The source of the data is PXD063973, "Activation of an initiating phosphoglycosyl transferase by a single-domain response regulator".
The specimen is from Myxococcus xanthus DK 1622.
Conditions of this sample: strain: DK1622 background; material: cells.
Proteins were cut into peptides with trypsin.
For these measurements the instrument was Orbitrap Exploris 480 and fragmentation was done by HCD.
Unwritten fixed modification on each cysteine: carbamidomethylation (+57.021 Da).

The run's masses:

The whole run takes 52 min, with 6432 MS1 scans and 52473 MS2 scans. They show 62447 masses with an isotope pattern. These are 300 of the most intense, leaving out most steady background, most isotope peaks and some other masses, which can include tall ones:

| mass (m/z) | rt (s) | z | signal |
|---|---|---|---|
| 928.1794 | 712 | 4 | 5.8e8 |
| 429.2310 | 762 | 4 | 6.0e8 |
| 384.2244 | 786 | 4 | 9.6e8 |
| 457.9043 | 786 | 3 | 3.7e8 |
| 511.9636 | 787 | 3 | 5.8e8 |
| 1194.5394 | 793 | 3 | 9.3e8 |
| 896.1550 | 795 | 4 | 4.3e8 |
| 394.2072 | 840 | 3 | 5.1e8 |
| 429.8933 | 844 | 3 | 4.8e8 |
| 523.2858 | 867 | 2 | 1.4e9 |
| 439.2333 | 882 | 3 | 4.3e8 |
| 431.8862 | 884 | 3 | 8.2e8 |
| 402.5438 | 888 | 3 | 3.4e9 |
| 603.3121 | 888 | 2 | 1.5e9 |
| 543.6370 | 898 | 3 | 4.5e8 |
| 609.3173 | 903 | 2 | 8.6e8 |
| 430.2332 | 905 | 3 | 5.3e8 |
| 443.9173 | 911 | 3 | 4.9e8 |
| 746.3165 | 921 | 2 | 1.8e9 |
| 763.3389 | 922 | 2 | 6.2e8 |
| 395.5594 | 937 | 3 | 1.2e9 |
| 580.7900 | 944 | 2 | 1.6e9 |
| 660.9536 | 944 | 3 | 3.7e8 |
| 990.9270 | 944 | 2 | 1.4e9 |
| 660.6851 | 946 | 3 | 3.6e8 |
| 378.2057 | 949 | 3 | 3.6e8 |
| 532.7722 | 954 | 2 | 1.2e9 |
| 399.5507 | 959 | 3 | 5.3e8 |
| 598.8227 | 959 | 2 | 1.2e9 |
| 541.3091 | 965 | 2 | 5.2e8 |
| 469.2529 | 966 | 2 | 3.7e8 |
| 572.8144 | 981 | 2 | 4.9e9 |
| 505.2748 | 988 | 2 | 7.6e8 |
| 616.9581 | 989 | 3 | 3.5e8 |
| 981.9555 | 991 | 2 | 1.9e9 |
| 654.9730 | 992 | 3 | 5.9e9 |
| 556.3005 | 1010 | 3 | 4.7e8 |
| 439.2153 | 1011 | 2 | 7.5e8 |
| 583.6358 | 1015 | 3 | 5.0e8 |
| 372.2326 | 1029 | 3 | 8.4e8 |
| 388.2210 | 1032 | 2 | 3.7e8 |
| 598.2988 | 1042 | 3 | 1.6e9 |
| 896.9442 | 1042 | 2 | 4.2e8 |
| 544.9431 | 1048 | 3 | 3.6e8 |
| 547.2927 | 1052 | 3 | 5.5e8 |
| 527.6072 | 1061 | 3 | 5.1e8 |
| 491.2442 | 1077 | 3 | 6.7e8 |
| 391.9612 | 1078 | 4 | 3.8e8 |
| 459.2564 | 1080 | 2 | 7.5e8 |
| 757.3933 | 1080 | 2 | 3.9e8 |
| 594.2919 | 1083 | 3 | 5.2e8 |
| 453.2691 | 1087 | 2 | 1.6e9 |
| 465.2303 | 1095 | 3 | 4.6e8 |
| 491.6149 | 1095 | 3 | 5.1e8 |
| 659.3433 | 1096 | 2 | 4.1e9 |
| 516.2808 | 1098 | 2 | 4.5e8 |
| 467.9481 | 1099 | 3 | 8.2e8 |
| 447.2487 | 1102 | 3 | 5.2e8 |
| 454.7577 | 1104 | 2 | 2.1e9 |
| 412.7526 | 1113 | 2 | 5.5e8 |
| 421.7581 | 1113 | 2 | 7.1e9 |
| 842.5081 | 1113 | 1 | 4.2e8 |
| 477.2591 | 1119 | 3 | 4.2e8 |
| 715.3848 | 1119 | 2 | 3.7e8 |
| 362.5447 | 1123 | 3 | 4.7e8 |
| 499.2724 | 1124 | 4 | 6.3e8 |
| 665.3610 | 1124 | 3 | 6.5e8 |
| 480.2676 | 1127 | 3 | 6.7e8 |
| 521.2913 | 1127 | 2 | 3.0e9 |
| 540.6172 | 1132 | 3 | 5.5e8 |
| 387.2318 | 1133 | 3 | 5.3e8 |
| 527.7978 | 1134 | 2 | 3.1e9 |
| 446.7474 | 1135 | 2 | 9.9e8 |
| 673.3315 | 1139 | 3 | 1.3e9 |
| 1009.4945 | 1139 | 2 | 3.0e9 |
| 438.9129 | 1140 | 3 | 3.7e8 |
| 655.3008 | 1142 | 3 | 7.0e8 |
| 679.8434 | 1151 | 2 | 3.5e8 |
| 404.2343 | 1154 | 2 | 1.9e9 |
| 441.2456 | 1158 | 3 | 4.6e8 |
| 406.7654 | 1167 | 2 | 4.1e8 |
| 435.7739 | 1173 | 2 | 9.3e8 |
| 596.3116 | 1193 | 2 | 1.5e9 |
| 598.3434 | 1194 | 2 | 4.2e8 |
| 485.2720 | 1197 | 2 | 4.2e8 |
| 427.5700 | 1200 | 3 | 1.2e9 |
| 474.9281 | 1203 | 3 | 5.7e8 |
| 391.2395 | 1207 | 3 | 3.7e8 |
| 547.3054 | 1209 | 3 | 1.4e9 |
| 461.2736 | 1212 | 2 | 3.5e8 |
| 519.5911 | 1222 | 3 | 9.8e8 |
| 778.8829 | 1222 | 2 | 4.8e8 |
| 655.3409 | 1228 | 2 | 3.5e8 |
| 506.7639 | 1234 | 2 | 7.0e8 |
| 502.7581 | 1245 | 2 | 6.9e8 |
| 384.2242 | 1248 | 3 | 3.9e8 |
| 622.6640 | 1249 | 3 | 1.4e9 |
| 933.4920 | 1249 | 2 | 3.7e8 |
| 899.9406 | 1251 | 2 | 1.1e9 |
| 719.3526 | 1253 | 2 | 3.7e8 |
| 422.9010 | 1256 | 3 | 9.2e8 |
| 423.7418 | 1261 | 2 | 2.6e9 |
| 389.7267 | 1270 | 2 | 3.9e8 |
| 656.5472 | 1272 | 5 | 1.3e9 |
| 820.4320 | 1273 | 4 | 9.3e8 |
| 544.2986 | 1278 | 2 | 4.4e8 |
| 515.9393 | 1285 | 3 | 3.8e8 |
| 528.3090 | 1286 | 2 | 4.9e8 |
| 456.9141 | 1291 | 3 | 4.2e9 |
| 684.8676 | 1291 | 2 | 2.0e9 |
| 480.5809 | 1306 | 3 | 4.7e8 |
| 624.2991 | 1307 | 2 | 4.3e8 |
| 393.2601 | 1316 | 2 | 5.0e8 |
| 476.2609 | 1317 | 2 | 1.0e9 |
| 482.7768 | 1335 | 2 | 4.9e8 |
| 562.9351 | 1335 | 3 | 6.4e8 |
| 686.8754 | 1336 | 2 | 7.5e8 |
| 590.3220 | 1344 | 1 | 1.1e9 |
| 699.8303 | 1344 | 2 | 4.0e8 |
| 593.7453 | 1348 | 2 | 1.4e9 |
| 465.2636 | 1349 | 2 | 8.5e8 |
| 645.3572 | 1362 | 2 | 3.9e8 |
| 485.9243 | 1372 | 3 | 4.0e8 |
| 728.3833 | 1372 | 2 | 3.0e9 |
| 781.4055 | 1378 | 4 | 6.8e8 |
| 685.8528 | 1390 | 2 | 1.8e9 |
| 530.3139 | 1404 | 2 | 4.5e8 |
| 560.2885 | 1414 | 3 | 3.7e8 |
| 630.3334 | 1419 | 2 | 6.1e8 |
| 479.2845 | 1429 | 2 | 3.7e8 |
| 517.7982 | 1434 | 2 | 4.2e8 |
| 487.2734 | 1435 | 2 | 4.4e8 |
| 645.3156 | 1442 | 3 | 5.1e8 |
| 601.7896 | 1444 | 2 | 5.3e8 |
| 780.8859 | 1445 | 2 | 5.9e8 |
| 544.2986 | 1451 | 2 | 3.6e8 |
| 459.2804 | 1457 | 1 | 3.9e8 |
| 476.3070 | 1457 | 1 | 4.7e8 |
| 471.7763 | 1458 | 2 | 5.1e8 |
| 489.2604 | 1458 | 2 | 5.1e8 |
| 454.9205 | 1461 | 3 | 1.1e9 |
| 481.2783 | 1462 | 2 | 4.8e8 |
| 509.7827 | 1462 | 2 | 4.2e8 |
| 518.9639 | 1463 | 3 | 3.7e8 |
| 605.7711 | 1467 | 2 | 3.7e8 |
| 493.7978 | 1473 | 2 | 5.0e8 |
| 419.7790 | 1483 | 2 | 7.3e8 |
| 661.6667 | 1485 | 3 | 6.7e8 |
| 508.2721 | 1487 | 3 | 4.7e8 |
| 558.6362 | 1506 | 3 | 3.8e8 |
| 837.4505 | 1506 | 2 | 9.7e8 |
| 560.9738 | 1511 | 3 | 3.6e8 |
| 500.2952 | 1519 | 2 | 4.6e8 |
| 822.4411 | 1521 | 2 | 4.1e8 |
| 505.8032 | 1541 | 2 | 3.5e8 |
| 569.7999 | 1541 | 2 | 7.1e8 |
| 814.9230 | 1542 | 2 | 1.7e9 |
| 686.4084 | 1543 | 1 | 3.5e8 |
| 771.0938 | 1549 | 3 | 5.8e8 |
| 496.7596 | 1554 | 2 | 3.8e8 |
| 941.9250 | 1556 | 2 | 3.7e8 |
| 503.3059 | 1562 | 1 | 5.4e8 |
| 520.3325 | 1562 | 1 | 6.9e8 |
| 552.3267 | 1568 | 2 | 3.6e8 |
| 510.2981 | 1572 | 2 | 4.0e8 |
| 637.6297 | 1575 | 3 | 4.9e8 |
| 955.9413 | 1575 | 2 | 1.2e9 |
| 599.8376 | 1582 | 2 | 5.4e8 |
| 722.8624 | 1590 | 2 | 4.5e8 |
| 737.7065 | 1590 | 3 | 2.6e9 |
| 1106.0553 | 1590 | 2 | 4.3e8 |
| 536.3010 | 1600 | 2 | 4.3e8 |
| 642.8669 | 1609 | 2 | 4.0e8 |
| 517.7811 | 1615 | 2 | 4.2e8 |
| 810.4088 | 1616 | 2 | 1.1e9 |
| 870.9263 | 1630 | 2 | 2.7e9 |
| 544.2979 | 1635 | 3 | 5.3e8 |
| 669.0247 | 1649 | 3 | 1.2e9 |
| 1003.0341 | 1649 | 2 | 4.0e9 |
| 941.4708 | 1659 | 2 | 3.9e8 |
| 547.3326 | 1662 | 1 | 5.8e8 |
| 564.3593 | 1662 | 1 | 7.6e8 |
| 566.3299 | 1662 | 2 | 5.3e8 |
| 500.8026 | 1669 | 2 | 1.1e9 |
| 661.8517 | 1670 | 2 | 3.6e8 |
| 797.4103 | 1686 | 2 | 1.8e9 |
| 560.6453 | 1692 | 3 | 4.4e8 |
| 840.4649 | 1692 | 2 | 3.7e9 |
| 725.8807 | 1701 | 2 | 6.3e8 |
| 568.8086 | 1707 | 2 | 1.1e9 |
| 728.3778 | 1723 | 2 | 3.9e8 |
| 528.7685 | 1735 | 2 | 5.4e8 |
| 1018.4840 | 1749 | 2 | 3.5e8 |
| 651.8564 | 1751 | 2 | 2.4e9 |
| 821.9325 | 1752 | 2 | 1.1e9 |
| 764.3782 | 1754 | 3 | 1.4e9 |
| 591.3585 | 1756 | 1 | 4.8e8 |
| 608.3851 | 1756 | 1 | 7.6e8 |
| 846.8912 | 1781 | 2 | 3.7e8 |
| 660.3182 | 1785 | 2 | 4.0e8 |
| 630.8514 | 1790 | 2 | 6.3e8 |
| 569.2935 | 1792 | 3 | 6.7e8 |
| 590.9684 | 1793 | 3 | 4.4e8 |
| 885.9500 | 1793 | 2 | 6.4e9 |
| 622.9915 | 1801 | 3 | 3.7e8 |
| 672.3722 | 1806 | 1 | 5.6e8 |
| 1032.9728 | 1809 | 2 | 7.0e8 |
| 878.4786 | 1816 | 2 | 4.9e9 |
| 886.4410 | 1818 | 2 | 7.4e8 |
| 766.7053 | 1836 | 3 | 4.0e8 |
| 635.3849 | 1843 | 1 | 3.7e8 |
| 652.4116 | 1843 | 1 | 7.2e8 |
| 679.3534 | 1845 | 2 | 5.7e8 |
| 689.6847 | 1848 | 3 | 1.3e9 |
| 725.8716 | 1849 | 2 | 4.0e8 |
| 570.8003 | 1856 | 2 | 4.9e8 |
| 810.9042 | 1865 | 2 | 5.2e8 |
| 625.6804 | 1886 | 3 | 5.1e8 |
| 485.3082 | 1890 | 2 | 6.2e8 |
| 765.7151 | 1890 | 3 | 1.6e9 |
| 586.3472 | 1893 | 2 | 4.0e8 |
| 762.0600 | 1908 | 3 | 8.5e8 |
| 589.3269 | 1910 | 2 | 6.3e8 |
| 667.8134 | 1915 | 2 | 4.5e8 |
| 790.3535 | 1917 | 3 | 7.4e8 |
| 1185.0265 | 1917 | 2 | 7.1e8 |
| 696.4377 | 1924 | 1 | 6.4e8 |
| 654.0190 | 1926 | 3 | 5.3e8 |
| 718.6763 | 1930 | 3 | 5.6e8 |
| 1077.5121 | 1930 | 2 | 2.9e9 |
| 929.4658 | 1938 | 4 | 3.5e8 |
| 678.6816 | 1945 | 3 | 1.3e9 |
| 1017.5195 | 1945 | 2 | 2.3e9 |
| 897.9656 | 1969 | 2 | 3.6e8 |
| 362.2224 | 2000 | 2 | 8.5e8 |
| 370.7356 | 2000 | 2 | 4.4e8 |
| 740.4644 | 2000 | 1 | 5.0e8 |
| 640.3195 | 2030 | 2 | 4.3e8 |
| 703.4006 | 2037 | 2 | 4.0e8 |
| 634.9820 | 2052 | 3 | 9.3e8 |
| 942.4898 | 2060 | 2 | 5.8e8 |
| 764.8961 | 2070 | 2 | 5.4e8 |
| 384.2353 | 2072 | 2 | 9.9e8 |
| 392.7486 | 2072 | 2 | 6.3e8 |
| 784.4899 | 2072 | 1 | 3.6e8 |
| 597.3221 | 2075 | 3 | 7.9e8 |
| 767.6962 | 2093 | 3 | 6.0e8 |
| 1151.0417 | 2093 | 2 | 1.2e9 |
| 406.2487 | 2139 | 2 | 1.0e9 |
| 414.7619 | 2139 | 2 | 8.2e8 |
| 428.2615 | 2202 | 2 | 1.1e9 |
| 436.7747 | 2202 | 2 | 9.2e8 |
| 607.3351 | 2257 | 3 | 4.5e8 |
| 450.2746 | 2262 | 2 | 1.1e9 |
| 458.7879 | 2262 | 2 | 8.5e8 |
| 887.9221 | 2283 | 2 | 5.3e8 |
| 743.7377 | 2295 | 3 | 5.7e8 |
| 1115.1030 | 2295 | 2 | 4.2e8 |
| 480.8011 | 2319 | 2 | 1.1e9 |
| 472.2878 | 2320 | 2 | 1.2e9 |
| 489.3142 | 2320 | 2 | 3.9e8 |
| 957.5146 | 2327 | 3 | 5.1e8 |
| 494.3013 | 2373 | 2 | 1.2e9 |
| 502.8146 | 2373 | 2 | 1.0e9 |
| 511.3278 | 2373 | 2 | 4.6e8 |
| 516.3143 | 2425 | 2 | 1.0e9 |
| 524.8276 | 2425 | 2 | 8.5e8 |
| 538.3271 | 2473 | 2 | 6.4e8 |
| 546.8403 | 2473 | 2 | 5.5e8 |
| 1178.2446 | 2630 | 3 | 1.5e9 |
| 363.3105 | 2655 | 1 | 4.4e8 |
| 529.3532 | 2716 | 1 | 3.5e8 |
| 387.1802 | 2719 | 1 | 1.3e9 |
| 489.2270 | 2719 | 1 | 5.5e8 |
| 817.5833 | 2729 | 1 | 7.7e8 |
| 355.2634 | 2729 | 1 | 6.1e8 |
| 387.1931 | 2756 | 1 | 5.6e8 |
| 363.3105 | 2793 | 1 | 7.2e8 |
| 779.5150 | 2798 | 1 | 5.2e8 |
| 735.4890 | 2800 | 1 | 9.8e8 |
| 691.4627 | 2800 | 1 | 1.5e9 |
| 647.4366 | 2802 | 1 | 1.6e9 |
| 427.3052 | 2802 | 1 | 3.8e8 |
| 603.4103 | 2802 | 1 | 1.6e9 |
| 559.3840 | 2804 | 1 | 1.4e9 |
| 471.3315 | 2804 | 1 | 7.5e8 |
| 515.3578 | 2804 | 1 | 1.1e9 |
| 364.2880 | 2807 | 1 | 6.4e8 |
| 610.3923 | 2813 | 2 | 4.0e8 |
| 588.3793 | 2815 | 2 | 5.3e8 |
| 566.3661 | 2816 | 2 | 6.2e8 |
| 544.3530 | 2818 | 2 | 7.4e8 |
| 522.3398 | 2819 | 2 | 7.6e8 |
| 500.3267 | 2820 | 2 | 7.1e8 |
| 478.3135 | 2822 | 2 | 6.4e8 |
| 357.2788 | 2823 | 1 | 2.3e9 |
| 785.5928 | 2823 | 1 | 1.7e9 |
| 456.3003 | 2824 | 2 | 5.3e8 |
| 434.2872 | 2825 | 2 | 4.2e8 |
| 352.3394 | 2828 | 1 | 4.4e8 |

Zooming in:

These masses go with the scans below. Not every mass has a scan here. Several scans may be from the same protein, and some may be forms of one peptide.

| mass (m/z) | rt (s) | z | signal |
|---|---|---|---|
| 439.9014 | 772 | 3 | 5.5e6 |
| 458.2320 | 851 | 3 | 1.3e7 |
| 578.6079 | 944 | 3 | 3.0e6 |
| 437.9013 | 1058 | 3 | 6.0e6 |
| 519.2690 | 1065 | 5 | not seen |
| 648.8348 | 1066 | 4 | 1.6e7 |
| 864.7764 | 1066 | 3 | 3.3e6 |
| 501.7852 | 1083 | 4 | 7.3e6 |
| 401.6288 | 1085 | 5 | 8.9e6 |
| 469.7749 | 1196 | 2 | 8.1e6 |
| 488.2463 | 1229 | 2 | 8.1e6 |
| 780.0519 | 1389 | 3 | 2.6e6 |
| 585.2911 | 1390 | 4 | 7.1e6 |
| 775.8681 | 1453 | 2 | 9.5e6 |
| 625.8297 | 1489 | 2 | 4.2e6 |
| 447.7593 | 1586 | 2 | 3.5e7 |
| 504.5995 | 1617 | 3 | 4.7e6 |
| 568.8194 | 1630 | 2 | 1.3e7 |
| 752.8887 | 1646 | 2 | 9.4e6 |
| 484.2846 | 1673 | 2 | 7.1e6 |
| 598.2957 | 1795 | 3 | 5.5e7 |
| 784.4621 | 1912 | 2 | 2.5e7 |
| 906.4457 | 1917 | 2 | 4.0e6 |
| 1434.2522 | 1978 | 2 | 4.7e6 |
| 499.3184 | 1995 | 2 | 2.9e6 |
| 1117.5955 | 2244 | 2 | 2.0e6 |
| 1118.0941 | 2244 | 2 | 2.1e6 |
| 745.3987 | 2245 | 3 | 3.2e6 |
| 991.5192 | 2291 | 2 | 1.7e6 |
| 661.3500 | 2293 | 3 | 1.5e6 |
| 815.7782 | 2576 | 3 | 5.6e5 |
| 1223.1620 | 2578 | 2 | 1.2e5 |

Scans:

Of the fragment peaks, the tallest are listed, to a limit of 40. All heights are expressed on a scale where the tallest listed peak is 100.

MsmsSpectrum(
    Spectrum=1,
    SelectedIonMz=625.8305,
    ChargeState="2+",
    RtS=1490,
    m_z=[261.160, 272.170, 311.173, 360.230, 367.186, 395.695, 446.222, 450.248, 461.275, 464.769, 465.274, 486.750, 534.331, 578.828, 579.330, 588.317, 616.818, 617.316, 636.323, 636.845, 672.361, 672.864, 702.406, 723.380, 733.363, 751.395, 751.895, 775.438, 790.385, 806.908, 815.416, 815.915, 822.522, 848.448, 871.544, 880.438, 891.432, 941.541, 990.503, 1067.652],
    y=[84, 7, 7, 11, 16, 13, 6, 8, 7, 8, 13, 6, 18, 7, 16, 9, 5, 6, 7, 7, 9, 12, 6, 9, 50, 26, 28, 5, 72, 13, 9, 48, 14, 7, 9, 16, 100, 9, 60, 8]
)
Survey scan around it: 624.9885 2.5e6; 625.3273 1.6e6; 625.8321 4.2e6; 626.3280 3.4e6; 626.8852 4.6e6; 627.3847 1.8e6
Peaks accounted for: y3 +QFR 450.248; y6 +PGE 733.363; y6++ 367.186; y7 +G 790.385; y7++ 395.695; y8 +T 891.432; y8++ 446.222; y9 +V 990.503; b2 +LF 261.160; b3 +V 360.230; b4 +T 461.275; y9-H2O++ 486.750; precursor-H2O++ 616.818; precursor-NH3++ 617.316
Peptide: LFVTGPGEQFR
ID confidence: very high, 99%

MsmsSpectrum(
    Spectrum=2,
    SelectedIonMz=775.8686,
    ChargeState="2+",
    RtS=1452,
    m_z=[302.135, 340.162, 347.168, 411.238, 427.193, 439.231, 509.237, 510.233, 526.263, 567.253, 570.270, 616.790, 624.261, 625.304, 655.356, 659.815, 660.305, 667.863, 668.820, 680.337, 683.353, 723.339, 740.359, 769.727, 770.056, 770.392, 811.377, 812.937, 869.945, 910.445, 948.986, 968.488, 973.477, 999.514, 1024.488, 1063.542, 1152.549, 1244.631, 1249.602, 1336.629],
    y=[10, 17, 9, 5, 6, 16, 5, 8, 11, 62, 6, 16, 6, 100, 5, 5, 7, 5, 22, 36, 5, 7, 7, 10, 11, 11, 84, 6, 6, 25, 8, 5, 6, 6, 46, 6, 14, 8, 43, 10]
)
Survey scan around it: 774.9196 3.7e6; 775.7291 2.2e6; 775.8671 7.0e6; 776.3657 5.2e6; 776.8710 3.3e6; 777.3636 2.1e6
Peaks accounted for: y3 +DGR 347.168; y4 +Y 510.233; y5 +G 567.253; y6 +I 680.337; y7 +M 811.377; y8 +V 910.445; y9 +N 1024.488; y10 +Q 1152.549; y11 +P 1249.602; y11++ 625.304; y12 +S 1336.629; y12++ 668.820; b3 +DVS 302.135; b7 740.359; y11-NH3++ 616.790; y12-H2O++ 659.815; y12-NH3++ 660.305; b5-H2O 509.237; b6-NH3 624.261; int PQN 340.162; int SPQN 427.193; int PQNV 439.231; int PQNVM 570.270; int PQNVMI 683.353
Peptide: DVSPQNVMIGYDGR
ID confidence: very high, 99%
Probable second peptide in the scan: RQAEGLGQQITGLNEQLEQGR/3 at m/z 775.73, with b6 655.356; b9 968.488; y8 973.477; y11 1244.631

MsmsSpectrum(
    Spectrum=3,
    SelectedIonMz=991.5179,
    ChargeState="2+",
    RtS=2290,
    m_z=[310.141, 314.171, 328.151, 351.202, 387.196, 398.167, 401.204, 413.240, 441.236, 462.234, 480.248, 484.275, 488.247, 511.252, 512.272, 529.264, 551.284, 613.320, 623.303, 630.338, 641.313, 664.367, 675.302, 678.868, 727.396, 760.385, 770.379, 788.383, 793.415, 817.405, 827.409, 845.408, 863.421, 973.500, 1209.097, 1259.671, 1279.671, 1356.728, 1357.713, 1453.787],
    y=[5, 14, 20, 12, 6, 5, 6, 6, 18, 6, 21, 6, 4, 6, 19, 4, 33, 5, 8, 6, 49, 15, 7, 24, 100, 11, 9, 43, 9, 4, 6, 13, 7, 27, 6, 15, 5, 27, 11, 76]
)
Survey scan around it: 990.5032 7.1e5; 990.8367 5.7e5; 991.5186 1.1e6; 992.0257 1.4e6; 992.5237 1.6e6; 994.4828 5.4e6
Peaks accounted for: y3 +PDR 387.196; y4 +T 488.247; y11 1259.671; y11++ 630.338; y12 +P 1356.728; y12++ 678.868; y13 +P 1453.787; y13++ 727.396; b3 +AEL 314.171; b4 +S 401.204; b5 +Q 529.264; b5-H2O 511.252
Peptide: AELSQPPPGPFLFLTPDR
ID confidence: high, 90%

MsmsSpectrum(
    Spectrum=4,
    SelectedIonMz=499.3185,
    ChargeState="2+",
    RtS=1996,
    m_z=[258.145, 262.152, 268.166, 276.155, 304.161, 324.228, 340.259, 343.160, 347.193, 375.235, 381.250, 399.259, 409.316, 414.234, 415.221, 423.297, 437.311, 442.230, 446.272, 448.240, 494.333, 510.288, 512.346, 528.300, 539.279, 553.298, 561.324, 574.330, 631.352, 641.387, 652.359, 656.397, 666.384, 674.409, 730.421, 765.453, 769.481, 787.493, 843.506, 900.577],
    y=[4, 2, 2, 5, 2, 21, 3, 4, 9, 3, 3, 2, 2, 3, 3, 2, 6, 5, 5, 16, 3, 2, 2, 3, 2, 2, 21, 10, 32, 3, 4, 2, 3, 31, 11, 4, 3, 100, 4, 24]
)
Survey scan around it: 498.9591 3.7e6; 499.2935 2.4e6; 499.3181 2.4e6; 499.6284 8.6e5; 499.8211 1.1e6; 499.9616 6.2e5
Peaks accounted for: y2 +EK 276.155; y3 +A 347.193; y4 +T 448.240; y5 +L 561.324; y6 +L 674.409; y7 +L 787.493; y8 +I 900.577; b3 +PIL 324.228; b4 +L 437.311; y2-H2O 258.145; y6-H2O 656.397; y7-H2O 769.481; a4 409.316; int ILL 340.259; int LLTA 399.259; int LTAE 415.221
Peptide: PILLLTAEK
ID confidence: very high, 99%

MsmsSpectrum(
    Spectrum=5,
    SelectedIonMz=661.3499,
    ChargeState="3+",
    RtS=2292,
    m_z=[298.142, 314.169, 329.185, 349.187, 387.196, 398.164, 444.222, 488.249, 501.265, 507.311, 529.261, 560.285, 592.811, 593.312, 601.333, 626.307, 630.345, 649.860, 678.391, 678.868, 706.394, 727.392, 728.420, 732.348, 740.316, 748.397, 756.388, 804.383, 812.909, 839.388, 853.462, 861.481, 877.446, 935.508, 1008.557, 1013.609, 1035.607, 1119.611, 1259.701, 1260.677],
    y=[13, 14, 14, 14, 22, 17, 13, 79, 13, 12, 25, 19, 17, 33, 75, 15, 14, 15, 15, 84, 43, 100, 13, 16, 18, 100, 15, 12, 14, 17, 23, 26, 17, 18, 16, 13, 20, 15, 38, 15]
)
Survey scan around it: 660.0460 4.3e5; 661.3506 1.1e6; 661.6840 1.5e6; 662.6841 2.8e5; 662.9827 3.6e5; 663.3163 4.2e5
The same neutral mass as scan 3, in a different charge state and at about the same time. Recurring here: scan 3's b3, b5, y3, y4, y11++, y12++ and y13++.
Peaks accounted for: y3 +PDR 387.196; y4 +T 488.249; y5 +L 601.333; y6 +F 748.397; y7 +L 861.481; y8 +F 1008.557; y11 +PGP 1259.701; y11++ 630.345; y12++ +P 678.868; y13++ +P 727.392; b3 +AEL 314.169; b5 +SQ 529.261; b6 +P 626.307; b9 +PPG 877.446; a5 501.265; int PPPG 349.187
Peptide: AELSQPPPGPFLFLTPDR
ID confidence: very high, 99%

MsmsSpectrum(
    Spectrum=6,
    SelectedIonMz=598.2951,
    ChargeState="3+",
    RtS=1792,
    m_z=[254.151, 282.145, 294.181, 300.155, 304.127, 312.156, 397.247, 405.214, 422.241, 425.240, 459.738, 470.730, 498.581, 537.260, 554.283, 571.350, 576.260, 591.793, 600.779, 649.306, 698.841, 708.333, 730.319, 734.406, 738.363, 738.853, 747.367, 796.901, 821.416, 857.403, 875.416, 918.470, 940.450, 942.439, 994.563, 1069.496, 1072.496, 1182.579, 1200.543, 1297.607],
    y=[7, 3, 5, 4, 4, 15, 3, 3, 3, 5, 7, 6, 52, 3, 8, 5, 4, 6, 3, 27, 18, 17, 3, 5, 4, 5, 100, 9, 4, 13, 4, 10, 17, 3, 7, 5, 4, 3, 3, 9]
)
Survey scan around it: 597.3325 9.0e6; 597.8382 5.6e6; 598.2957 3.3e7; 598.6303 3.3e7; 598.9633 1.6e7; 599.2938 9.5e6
Peaks accounted for: none made
Peptide: not identified

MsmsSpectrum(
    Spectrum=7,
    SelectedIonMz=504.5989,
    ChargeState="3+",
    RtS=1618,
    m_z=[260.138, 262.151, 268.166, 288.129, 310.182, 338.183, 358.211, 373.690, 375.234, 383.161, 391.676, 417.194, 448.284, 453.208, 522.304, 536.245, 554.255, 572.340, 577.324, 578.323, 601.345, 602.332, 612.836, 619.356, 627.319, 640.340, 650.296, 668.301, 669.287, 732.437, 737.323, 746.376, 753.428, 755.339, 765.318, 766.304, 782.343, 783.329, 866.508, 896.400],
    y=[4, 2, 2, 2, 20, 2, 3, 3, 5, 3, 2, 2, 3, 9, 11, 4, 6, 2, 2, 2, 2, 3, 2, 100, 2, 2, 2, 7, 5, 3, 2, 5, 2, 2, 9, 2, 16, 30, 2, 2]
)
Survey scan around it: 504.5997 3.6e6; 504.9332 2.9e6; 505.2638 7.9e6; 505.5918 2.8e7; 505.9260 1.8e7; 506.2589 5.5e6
Peaks accounted for: y5 640.340; y6 +L 753.428; y7 +L 866.508; y11++ 612.836; b2 +TW 288.129; a2 260.138
Peptide: TWTDAALLDHLQK
ID confidence: high, 90%
Probable second peptide in the scan: HSLDTNNIPFLSR/3 at m/z 505.26, with y2 262.151; b3 338.183; y3 375.234; b4 453.208; y4 522.304; b5 554.255; y5 619.356; b6 668.301; y6 732.437; b7 782.343

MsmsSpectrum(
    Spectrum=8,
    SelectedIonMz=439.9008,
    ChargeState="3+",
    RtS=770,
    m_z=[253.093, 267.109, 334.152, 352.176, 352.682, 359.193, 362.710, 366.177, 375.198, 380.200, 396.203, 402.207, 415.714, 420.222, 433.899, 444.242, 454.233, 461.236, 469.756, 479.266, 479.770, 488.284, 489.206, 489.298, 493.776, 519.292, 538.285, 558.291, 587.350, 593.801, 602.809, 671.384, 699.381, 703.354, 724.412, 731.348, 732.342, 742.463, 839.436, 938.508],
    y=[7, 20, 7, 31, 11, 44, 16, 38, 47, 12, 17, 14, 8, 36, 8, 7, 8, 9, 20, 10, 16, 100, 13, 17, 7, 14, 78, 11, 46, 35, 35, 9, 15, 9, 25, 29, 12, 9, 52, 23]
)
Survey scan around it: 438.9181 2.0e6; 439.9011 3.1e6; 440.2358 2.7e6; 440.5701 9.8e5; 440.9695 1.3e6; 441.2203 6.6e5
Peaks accounted for: y3 +EAR 375.198; y4 +I 488.284; y5 +V 587.350; y6 +H 724.412; y6++ 362.710; y7 +D 839.436; y7++ 420.222; y8 +V 938.508; y8++ 469.756; y9++ +H 538.285; y9+++ 359.193; y10++ +E 602.809; y10+++ 402.207; b4 479.266; b6 +DH 731.348; b6++ 366.177; b7++ +V 415.714; y8-NH3++ 461.236; y10-H2O++ 593.801; a6 703.354; precursor-H2O+++ 433.899; int DH 253.093; int EH 267.109
Peptide: IEHVDHVIEAR
ID confidence: very high, 99%

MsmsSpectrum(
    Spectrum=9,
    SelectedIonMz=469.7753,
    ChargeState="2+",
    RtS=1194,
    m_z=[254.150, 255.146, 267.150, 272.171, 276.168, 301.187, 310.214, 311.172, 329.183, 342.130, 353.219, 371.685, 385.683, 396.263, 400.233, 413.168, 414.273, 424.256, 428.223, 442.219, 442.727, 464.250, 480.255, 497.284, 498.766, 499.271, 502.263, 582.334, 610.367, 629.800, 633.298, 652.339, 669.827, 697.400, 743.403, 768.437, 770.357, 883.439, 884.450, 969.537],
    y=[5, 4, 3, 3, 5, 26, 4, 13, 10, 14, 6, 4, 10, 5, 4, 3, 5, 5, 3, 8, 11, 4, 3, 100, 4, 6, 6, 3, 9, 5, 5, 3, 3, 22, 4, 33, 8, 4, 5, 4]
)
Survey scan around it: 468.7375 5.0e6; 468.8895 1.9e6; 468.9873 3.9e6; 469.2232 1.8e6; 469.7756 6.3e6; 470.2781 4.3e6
Peaks accounted for: y2 +PR 272.171; y4 +GA 400.233; y5 +P 497.284; y6 +L 610.367; y7 +S 697.400; y8 +A 768.437; b4 329.183; y2-NH3 255.146; y5-NH3 480.255; b4-H2O 311.172; b5-H2O 424.256
Peptide: GIASLPGAPR
ID confidence: very high, 99%
Probable second peptide in the scan: TYRPDHLIPEDAYPGK/4 at m/z 468.74, with y3 301.187; y4 464.250; b5 633.298; b6 770.357; b7 883.439

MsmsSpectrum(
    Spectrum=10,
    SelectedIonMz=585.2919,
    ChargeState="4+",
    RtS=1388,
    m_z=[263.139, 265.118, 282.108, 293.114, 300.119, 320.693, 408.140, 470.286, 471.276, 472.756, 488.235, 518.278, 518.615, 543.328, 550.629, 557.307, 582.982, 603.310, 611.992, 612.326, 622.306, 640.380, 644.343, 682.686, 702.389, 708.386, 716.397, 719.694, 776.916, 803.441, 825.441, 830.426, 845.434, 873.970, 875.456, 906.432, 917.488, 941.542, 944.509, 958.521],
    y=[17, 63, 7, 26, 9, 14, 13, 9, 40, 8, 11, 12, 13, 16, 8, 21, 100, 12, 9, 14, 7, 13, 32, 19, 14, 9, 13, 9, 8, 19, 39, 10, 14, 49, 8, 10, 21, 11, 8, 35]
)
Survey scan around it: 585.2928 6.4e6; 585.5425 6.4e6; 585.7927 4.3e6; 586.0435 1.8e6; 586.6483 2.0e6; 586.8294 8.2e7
Peaks accounted for: y5 543.328; y6 +P 640.380; y6++ 320.693; y7 +Y 803.441; y12++ 708.386; y13++ +H 776.916; y13+++ 518.278; y14++ +P 825.441; y14+++ 550.629; y15++ +P 873.970; y15+++ 582.982; y16++ +S 917.488; y16+++ 611.992; y17+++ +P 644.343; y18+++ +D 682.686; b2 +YE 293.114; b3 +D 408.140; a2 265.118; int DPS-H2O 282.108; int DPS 300.119; y13+++ M+1 518.615; y16+++ M+1 612.326
Peptide: YEDPSPPHLIRDDYPPALSR
ID confidence: very high, 99%

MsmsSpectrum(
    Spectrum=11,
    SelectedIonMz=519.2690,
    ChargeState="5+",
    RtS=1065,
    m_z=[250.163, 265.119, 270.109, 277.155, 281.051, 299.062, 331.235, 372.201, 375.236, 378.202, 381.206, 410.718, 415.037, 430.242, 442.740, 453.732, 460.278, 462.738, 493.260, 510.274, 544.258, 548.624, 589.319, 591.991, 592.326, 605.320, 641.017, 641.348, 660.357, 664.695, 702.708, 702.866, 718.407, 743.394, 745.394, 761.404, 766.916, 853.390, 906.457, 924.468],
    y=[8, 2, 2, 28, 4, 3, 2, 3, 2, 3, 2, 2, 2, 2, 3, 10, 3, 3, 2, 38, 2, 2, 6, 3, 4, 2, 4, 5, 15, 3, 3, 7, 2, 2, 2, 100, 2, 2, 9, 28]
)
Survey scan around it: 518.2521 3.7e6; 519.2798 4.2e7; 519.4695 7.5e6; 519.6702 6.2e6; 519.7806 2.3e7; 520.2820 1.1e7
Peaks accounted for: y3 +TVR 375.236; y5 +TE 605.320; y6 +L 718.407; y12++ 702.866; y13++ +K 766.916; y15+++ +IQ 591.991; y16+++ +F 641.017; y17+++ +A 664.695; y18+++ +N 702.708; y20+++ +GA 745.394; b3-H2O 270.109; y15+++ M+1 592.326; y16+++ M+1 641.348
Peptide: GTEAGANAFIQKPVSHHELTETVR
ID confidence: high, 90%
Probable second peptide in the scan: IYTAEELAK/2 at m/z 519.28, with b2 277.155; y3 331.235; b3 378.202; y4 460.278; y5 589.319; y6 660.357; y7 761.404; y8 924.468

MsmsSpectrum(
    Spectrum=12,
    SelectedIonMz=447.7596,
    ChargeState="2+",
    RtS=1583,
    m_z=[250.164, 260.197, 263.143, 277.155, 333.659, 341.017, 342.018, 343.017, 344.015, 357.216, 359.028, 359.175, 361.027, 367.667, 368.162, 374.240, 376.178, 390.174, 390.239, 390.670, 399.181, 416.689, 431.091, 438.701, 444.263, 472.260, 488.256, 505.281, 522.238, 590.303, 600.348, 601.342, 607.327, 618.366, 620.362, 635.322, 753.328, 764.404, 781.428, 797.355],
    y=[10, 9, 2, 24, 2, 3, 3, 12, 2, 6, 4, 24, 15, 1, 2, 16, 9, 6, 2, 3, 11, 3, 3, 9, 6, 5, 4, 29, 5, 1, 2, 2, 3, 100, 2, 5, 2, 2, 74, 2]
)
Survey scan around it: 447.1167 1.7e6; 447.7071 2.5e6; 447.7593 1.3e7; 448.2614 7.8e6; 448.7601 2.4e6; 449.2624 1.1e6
Peaks accounted for: y2 +LK 260.197; y3 +N 374.240; y4 +M 505.281; y5 +L 618.366; y6 +Y 781.428; b2 +IY 277.155; b3 +L 390.239; b5 +MN 635.322; y3-NH3 357.216; y4-NH3 488.256; y5-NH3 601.342; y6-NH3 764.404; a5 607.327; int LMN 359.175; int LMNL 472.260; int YLMN 522.238
Peptide: IYLMNLK
ID confidence: very high, 99%

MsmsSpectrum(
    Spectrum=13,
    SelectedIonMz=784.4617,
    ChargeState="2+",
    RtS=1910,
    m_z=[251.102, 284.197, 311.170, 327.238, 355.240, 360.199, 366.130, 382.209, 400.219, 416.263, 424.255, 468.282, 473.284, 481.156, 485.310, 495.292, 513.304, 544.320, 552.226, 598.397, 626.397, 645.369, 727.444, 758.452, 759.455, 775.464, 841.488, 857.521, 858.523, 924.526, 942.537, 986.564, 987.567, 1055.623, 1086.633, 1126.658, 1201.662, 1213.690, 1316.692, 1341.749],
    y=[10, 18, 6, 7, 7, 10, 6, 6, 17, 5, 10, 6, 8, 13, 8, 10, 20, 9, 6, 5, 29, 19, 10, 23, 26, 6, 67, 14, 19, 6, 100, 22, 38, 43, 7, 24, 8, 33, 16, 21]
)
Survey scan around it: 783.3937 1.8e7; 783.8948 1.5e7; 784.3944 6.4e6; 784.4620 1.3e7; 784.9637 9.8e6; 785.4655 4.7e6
Peaks accounted for: y4 416.263; y11 1055.623; y12 +A 1126.658; y13 +S 1213.690; y15 +GA 1341.749; b3 +LLG 284.197; b4 +A 355.240; b6 +SA 513.304; b7 +L 626.397; b8 +T 727.444; b10 +GG 841.488; b11 +T 942.537; b5-H2O 424.255; b6-H2O 495.292; b11-H2O 924.526; a4 327.238; a6 485.310; a7 598.397; precursor-H2O++ 775.464
Peptide: LLGASALTGGTPLGLAR
ID confidence: very high, 99%
Probable second peptide in the scan: SYDDVEVLTALANR/2 at m/z 783.39, with b2 251.102; y3 360.199; b3 366.130; y4 473.284; b4 481.156; y5 544.320; y6 645.369; y7 758.452; y8 857.521; y9 986.564

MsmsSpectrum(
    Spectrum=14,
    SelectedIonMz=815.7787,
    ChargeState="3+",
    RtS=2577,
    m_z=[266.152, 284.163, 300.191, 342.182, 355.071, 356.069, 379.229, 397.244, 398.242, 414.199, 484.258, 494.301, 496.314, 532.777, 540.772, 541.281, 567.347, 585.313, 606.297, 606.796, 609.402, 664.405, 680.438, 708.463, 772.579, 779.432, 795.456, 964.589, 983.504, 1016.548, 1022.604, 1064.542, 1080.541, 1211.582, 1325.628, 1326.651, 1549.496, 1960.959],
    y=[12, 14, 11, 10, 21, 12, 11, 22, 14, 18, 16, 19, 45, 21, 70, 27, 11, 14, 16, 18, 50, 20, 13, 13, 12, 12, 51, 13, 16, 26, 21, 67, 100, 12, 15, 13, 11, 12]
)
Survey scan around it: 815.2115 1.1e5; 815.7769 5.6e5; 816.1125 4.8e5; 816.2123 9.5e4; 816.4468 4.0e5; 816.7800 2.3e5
Peaks accounted for: y4 494.301; y6 +GI 664.405; y7 +D 779.432; y9 +GM[Oxidation] 983.504; y10 +P 1080.541; y10++ 540.772; y11 +M 1211.582; y11++ 606.297; y12 +N 1325.628; b5 496.314; b6 +L 609.402; b7 +V 708.463; y10-CH4SO 1016.548; int PVS-H2O 266.152; int PVS 284.163; int VSL 300.191; int PVSL 397.244; int ADIN 414.199; y11++ M+1 606.796
Peptide: LVPVSLVIADINMPGM[Oxidation]DGITFVK
ID confidence: high, 85%
Other contenders: other, very low, 15%

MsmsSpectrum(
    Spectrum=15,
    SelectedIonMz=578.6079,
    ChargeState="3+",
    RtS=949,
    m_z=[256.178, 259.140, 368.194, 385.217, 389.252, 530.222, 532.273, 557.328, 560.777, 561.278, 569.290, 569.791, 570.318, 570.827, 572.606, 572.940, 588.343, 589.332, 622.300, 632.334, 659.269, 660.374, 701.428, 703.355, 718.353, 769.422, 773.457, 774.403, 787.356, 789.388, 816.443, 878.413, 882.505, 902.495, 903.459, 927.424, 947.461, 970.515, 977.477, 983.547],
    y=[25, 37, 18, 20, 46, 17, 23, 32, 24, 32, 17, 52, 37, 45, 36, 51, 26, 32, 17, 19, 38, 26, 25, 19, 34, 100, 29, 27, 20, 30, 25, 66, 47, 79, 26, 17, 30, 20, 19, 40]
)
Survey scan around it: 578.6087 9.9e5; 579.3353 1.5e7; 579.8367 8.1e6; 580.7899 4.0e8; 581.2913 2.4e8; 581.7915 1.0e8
Peaks accounted for: y4 532.273; y5 +W 718.353; y6 +A 789.388; y8 +GT 947.461; b4 530.222; b5 +E 659.269; b6 +K 787.356; b8-H2O 927.424; precursor-H2O+++ 572.606; precursor-NH3+++ 572.940
Peptide: REDEEKGTAWDLER
ID confidence: high, 90%
Probable second peptide in the scan: VRELAAEITR/2 at m/z 579.33, with b2 256.178; y3 389.252; y5 589.332; b7 769.422; y7 773.457; b8 882.505; y8 902.495; b9 983.547

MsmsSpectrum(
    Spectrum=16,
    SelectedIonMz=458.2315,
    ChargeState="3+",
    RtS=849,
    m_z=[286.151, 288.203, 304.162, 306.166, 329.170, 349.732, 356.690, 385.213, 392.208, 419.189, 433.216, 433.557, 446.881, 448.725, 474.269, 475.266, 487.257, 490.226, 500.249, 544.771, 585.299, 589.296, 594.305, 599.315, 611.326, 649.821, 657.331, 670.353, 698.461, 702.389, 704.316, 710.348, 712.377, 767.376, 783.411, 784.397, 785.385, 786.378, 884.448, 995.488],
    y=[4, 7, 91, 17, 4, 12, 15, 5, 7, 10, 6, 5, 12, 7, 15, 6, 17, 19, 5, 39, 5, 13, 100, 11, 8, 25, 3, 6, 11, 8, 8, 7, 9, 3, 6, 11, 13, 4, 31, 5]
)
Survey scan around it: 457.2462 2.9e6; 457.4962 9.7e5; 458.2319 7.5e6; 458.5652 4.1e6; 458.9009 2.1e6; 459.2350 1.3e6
Peaks accounted for: none made
Peptide: no reliable match
A peptide near this m/z would explain some peaks: GQVNRIDVADER/3 at m/z 457.90, with y2 304.162; y3 419.189; y4 490.226; y5 589.296; y6 704.316; b7 783.411

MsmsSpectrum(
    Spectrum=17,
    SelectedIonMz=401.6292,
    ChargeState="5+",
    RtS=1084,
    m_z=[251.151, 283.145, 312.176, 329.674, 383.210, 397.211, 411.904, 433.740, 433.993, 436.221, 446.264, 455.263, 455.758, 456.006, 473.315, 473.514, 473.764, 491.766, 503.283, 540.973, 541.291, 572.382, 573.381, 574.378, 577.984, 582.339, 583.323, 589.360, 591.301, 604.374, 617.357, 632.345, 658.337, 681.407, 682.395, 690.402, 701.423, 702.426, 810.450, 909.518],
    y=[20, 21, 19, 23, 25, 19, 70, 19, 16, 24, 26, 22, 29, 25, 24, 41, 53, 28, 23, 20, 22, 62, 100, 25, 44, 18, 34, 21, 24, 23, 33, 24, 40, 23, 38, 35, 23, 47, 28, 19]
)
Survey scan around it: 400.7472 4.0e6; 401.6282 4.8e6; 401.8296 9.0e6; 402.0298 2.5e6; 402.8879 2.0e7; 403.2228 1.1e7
Peaks accounted for: y4 446.264; y5 +H 583.323; y6 +V 682.395; y7 +Q 810.450; y8 +V 909.518; y8++ 455.263; y11++ +PNI 617.357; y11+++ 411.904; y13+++ +HH 503.283; y14+++ +L 540.973; b9++ 491.766; y7-NH3++ 397.211
Peptide: IAAQLHHPNIVQVHELGK
ID confidence: very high, 99%

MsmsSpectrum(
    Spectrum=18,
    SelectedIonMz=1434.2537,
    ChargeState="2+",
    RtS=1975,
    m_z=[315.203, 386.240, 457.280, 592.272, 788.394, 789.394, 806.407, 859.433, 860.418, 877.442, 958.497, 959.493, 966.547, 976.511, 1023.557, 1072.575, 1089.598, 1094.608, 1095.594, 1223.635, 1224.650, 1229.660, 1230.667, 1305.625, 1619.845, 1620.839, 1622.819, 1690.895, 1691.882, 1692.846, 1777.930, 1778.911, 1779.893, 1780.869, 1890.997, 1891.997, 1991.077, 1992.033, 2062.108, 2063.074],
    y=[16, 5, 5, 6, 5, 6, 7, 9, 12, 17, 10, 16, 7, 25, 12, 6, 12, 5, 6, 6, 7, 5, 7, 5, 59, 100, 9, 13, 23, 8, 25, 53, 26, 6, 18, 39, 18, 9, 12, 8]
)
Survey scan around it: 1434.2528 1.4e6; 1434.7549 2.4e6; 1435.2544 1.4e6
Peaks accounted for: none made
Peptide: unknown

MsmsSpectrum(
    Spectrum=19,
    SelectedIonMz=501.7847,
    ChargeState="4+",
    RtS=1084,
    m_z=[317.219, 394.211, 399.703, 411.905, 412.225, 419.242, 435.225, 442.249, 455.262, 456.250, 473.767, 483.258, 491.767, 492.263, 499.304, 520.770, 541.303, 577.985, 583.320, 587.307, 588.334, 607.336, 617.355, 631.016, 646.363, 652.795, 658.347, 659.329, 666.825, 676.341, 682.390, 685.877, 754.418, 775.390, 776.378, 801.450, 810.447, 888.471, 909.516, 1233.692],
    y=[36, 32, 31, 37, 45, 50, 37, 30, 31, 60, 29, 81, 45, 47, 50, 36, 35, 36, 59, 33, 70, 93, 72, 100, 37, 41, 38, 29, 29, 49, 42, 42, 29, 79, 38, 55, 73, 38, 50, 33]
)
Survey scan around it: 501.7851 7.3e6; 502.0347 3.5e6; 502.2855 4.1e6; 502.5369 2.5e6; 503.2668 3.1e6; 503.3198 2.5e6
The same neutral mass as scan 17, at another charge and at about the same time. Recurring here: scan 17's b9++, y5, y6, y7, y8, y8++, y11++ and y11+++.
Peaks accounted for: y3 +LGK 317.219; y5 +HE 583.320; y6 +V 682.390; y7 +Q 810.447; y8 +V 909.516; y8++ 455.262; y11 +PNI 1233.692; y11++ 617.355; y11+++ 411.905; y12++ +H 685.877; y13++ +H 754.418; y16+++ +AQL 607.336; y17+++ +A 631.016; b9++ 491.767
Peptide: IAAQLHHPNIVQVHELGK
ID confidence: very high, 99%

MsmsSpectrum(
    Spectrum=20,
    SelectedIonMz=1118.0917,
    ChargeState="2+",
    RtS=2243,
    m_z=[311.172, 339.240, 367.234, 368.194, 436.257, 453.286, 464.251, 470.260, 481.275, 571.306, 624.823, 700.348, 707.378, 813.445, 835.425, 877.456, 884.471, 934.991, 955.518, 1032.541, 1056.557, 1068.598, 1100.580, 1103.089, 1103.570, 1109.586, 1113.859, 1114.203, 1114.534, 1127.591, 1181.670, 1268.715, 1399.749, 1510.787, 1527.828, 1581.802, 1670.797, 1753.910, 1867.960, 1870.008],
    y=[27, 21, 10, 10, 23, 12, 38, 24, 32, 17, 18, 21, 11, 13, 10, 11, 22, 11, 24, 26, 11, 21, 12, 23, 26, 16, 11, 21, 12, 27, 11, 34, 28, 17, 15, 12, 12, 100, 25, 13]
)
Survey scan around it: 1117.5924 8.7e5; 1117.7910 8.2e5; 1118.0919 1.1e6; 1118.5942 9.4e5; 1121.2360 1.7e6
Peaks accounted for: y4 470.260; y5 +T 571.306; y6 +E 700.348; y7 +I 813.445; y8 +A 884.471; y9 +A 955.518; y10 +L 1068.598; y11 +L 1181.670; y12 +S 1268.715; y13 +M 1399.749; y14 +Q 1527.828; y16 +PE 1753.910; y16++ 877.456; y17 +N 1867.960; y19++ +PV 1032.541; b4 367.234; b5 +N 481.275; b7 +PE 707.378; b8 +Q 835.425; y14-NH3 1510.787; b5-NH3 464.251; a4 339.240; int PVN 311.172; int GPVN 368.194
Peptide: LGPVNPEQMSLLAAIETPEPK with an M+1 precursor
ID confidence: high, 90%

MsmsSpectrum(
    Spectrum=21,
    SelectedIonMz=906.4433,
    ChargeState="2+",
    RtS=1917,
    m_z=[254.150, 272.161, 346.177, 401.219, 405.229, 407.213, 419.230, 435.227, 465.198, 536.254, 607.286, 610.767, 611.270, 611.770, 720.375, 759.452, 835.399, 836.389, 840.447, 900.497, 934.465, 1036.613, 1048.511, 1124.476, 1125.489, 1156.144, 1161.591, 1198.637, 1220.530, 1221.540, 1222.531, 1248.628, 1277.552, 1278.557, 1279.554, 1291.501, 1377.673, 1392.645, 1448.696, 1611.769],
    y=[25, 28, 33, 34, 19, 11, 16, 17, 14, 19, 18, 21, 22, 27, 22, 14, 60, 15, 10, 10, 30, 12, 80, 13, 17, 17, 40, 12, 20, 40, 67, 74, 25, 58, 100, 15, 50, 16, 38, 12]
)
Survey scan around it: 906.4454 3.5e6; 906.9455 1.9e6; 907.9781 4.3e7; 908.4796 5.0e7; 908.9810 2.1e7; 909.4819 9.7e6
Peaks accounted for: y3 +MTR 407.213; y4 +E 536.254; y5 +A 607.286; y6 +L 720.375; y7 +D 835.399; y8 +V 934.465; y9 +N 1048.511; y10 +L 1161.591; y11 +S 1248.628; y12 +E 1377.673; y13 +A 1448.696; y14 +Y 1611.769; b4 435.227; b3-H2O 346.177; int TYAE 465.198
Peptide: VTYAESLNVDLAEMTR
ID confidence: very high, 99%

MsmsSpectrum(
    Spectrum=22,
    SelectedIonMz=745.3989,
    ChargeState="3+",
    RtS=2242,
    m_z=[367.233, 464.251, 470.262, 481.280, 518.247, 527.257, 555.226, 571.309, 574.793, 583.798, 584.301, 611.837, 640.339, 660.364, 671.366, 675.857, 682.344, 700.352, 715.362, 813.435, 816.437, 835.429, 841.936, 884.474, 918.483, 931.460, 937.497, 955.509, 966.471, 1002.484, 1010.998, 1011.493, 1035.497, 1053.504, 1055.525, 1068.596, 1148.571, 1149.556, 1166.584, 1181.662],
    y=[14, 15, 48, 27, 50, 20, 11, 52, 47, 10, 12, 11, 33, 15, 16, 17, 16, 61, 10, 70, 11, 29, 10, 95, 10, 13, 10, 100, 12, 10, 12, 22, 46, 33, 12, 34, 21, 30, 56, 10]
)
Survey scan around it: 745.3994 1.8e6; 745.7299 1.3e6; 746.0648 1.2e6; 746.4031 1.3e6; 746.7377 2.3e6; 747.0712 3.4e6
Peaks accounted for: y4 470.262; y5 +T 571.309; y6 +E 700.352; y7 +I 813.435; y8 +A 884.474; y9 +A 955.509; y10 +L 1068.596; b4 367.233; b5 +N 481.280; b8 +PEQ 835.429; b9 +M 966.471; b10 +S 1053.504; b11 +L 1166.584; y6-H2O 682.344; y9-H2O 937.497; b5-NH3 464.251; b10-H2O 1035.497; b11-H2O 1148.571; b11-NH3 1149.556
Peptide: LGPVNPEQMSLLAAIETPEPK
ID confidence: very high, 99%

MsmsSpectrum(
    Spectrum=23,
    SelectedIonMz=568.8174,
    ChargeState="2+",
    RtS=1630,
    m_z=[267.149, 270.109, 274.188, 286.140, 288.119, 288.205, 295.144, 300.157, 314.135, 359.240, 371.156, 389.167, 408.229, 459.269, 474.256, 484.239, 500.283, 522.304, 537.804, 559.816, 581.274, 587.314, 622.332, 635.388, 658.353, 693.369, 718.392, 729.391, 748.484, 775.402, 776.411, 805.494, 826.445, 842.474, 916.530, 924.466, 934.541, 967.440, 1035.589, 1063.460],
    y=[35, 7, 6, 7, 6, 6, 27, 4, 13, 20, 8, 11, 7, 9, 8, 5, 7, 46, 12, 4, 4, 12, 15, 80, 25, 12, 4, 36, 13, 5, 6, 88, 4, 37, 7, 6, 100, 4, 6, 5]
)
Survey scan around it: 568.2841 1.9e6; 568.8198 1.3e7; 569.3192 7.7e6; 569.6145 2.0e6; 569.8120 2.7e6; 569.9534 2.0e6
Peaks accounted for: y2 +IR 288.205; y3 +A 359.240; y4 +Y 522.304; y5 +L 635.388; y7 +GI 805.494; y8 +E 934.541; y9 +T 1035.589; b4 389.167; y8-H2O 916.530; b3-H2O 314.135; b4-H2O 371.156; b5-H2O 484.239; precursor-H2O++ 559.816; int TEG-H2O 270.109; int TEG 288.119; int EGI 300.157
Peptide: TTEGILYAIR
ID confidence: very high, 99%

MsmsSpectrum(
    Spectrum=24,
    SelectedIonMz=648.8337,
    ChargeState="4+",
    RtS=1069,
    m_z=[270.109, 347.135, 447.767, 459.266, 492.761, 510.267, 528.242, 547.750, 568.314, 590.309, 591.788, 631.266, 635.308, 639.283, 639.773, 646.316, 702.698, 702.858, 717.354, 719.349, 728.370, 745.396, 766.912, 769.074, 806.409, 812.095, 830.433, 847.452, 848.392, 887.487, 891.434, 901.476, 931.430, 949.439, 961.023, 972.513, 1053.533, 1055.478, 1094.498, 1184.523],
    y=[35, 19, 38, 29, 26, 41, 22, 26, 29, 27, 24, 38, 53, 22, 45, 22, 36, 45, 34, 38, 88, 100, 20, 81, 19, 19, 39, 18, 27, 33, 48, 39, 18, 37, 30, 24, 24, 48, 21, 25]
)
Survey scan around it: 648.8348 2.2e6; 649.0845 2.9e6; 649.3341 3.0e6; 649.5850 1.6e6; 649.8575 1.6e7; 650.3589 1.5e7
Same neutral mass as scan 11, in a different charge state and at about the same time. The peaks in common include that scan's y12++, y13++, y18+++ and y20+++.
Peaks accounted for: y7 847.452; y8++ +H 492.761; y12++ 702.858; y13++ +K 766.912; y15++ +IQ 887.487; y16++ +F 961.023; y18+++ +NA 702.698; y20+++ +GA 745.396; y21+++ +A 769.074; y22+++ +E 812.095; y7-NH3 830.433; b3-H2O 270.109
Peptide: GTEAGANAFIQKPVSHHELTETVR
ID confidence: high, 90%

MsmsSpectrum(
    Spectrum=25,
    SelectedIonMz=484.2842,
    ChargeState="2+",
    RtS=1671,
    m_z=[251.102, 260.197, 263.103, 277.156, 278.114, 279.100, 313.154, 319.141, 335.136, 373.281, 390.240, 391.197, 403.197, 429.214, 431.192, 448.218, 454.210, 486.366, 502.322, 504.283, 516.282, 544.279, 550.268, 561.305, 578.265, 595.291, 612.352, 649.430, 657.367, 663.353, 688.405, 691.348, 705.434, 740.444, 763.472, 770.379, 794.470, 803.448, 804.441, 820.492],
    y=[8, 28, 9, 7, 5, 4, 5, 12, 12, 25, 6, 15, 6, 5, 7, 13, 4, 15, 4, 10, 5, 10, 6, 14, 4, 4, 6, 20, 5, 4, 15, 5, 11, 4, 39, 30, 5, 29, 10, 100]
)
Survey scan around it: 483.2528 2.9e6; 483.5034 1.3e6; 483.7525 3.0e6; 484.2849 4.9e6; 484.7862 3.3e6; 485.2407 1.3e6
Peaks accounted for: y2 +IK 260.197; y3 +L 373.281; y4 +L 486.366; y5 +Y 649.430; y6 +N 763.472; y7 +G 820.492; b3 +FGN 319.141; b5 +YL 595.291; b5-NH3 578.265; b6-NH3 691.348; b7-H2O 803.448; int YL 277.156; int NY 278.114; int GNY 335.136; int YLL 390.240; int NYL 391.197; int GNYL 448.218; int NYLL 504.283
Peptide: FGNYLLIK
ID confidence: very high, 99%

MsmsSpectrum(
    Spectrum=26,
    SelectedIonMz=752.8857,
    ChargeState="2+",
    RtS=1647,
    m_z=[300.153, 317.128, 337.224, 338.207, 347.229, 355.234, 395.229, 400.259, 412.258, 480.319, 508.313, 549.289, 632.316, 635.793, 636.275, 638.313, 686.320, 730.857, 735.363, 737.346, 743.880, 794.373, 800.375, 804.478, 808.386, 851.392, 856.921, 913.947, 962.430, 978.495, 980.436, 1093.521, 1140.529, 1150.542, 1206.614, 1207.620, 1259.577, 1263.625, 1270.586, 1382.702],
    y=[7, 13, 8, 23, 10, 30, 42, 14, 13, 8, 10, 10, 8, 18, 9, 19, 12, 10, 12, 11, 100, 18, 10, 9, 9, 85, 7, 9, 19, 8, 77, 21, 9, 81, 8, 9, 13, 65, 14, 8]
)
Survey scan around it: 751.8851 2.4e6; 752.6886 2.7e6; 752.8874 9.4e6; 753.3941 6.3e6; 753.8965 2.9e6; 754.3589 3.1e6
Peaks accounted for: y3 +LSK 347.229; y5 +SD 549.289; y7 +GM 737.346; y8 +G 794.373; y9 +G 851.392; y10 +E 980.436; y11 +L 1093.521; y12 +G 1150.542; y13 +L 1263.625; y13++ 632.316; b3 +QLL 355.234; b4 +G 412.258; y10-H2O 962.430; b3-H2O 337.224; b3-NH3 338.207; b4-NH3 395.229; b5-NH3 508.313; b12-H2O 1140.529; precursor-H2O++ 743.880; int GLE 300.153
Peptide: QLLGLEGGGMSDLSK
ID confidence: very high, 99%

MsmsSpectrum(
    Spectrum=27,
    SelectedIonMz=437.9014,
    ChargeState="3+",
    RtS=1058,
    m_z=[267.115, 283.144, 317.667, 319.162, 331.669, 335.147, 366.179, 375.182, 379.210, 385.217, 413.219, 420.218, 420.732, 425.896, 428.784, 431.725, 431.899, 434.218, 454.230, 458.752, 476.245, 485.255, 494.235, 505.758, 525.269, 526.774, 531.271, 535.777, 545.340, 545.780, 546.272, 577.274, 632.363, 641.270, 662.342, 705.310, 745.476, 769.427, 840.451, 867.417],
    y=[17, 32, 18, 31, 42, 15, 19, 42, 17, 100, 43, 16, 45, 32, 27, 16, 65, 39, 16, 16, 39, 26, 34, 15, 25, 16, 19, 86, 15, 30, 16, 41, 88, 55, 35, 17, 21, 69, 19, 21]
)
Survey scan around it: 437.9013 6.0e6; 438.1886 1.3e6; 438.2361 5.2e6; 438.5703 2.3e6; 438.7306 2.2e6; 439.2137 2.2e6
Peaks accounted for: y3 +DGK 319.162; y5 +LL 545.340; y6 +S 632.363; y7 +H 769.427; y7++ 385.217; y8 +A 840.451; y8++ 420.732; y9++ +E 485.255; y10++ +T 535.777; y9-H2O++ 476.245; y10-H2O++ 526.774; b4-H2O 454.230; b5-H2O 525.269; b6-H2O++ 331.669; b7-H2O++ 375.182; b8-H2O++ 431.725; b10-H2O++ 545.780; b10-NH3++ 546.272; precursor-H2O+++ 431.899
Peptide: QLTEAHSLLDGK
ID confidence: very high, 99%

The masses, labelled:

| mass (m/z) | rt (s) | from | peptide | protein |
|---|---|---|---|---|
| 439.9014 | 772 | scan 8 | IEHVDHVIEAR | cheW |
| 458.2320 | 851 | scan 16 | unassigned | - |
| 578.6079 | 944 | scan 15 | REDEEKGTAWDLER | nuoN |
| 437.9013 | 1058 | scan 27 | QLTEAHSLLDGK | cheW |
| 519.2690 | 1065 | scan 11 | GTEAGANAFIQKPVSHHELTETVR | Chemotaxis protein CheY (Q1CZK5) |
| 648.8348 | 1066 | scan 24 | GTEAGANAFIQKPVSHHELTETVR | Chemotaxis protein CheY (Q1CZK5) |
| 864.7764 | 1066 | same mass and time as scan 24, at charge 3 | GTEAGANAFIQKPVSHHELTETVR | Chemotaxis protein CheY (Q1CZK5) |
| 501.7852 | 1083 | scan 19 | IAAQLHHPNIVQVHELGK | non-specific serine/threonine protein kinase (Q1D958) |
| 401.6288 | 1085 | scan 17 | IAAQLHHPNIVQVHELGK | non-specific serine/threonine protein kinase (Q1D958) |
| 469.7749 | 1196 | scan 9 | GIASLPGAPR | cheW |
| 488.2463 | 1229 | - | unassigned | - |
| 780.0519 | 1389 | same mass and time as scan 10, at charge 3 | YEDPSPPHLIRDDYPPALSR | non-specific serine/threonine protein kinase (Q1D958) |
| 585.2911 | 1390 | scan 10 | YEDPSPPHLIRDDYPPALSR | non-specific serine/threonine protein kinase (Q1D958) |
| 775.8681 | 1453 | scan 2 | DVSPQNVMIGYDGR | non-specific serine/threonine protein kinase (Q1D958) |
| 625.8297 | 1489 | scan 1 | LFVTGPGEQFR | nuoN |
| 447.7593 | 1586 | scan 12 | IYLMNLK | Chemotaxis protein CheY (Q1CZK5) |
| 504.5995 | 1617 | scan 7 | TWTDAALLDHLQK | Iminophenyl-pyruvate dimer synthase domain-containing protein (Q1DBM5) |
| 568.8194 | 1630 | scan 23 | TTEGILYAIR | non-specific serine/threonine protein kinase (Q1D958) |
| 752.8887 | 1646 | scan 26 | QLLGLEGGGMSDLSK | cheW |
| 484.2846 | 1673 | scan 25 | FGNYLLIK | non-specific serine/threonine protein kinase (Q1D958) |
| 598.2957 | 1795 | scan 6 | unassigned | - |
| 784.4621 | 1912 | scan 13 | LLGASALTGGTPLGLAR | nuoN |
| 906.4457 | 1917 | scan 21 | VTYAESLNVDLAEMTR | Peptidyl-prolyl cis-trans isomerase (Q1D510) |
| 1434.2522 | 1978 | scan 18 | unassigned | - |
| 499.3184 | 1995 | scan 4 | PILLLTAEK | Chemotaxis protein CheY (Q1CZK5) |
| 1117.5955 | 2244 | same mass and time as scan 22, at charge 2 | LGPVNPEQMSLLAAIETPEPK | Iminophenyl-pyruvate dimer synthase domain-containing protein (Q1DBM5) |
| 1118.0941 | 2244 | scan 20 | LGPVNPEQMSLLAAIETPEPK with an M+1 precursor | Iminophenyl-pyruvate dimer synthase domain-containing protein (Q1DBM5) |
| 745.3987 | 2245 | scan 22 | LGPVNPEQMSLLAAIETPEPK | Iminophenyl-pyruvate dimer synthase domain-containing protein (Q1DBM5) |
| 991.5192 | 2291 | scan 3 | AELSQPPPGPFLFLTPDR | cheW |
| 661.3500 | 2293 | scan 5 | AELSQPPPGPFLFLTPDR | cheW |
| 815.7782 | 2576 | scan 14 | LVPVSLVIADINMPGM[Oxidation]DGITFVK | Chemotaxis protein CheY (Q1CZK5) |
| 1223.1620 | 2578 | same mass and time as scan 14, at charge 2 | LVPVSLVIADINMPGM[Oxidation]DGITFVK | Chemotaxis protein CheY (Q1CZK5) |

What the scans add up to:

- Scans 1, 13 and 15: 3 peptides of NADH-quinone oxidoreductase subunit N (nuoN, Q1DDD3). These scans cover residues 325-352 and 383-396 of its 519 residues.
- Scans 2, 10, 17, 19, 23 and 25: 5 peptides of non-specific serine/threonine protein kinase (MXAN_2596, Q1D958). These scans cover residues 31-38, 85-102, 169-182 and 249-278 of its 841 residues.
- Scans 3, 5, 8, 9, 26 and 27: 5 peptides of Chemotaxis protein CheW (cheW, Q1D8X1). These scans cover residues 16-27, 74-94, 114-128 and 157-174 of its 194 residues.
- Scans 4, 11, 12, 14 and 24: 4 peptides of Chemotaxis protein CheY (MXAN_6033, Q1CZK5). These scans cover residues 23-29, 47-69, 83-91 and 99-122 of its 128 residues.
- Scans 7, 20 and 22: 2 peptides of Iminophenyl-pyruvate dimer synthase domain-containing protein (MXAN_1697, Q1DBM5). These scans cover residues 5-17 and 124-144 of its 335 residues.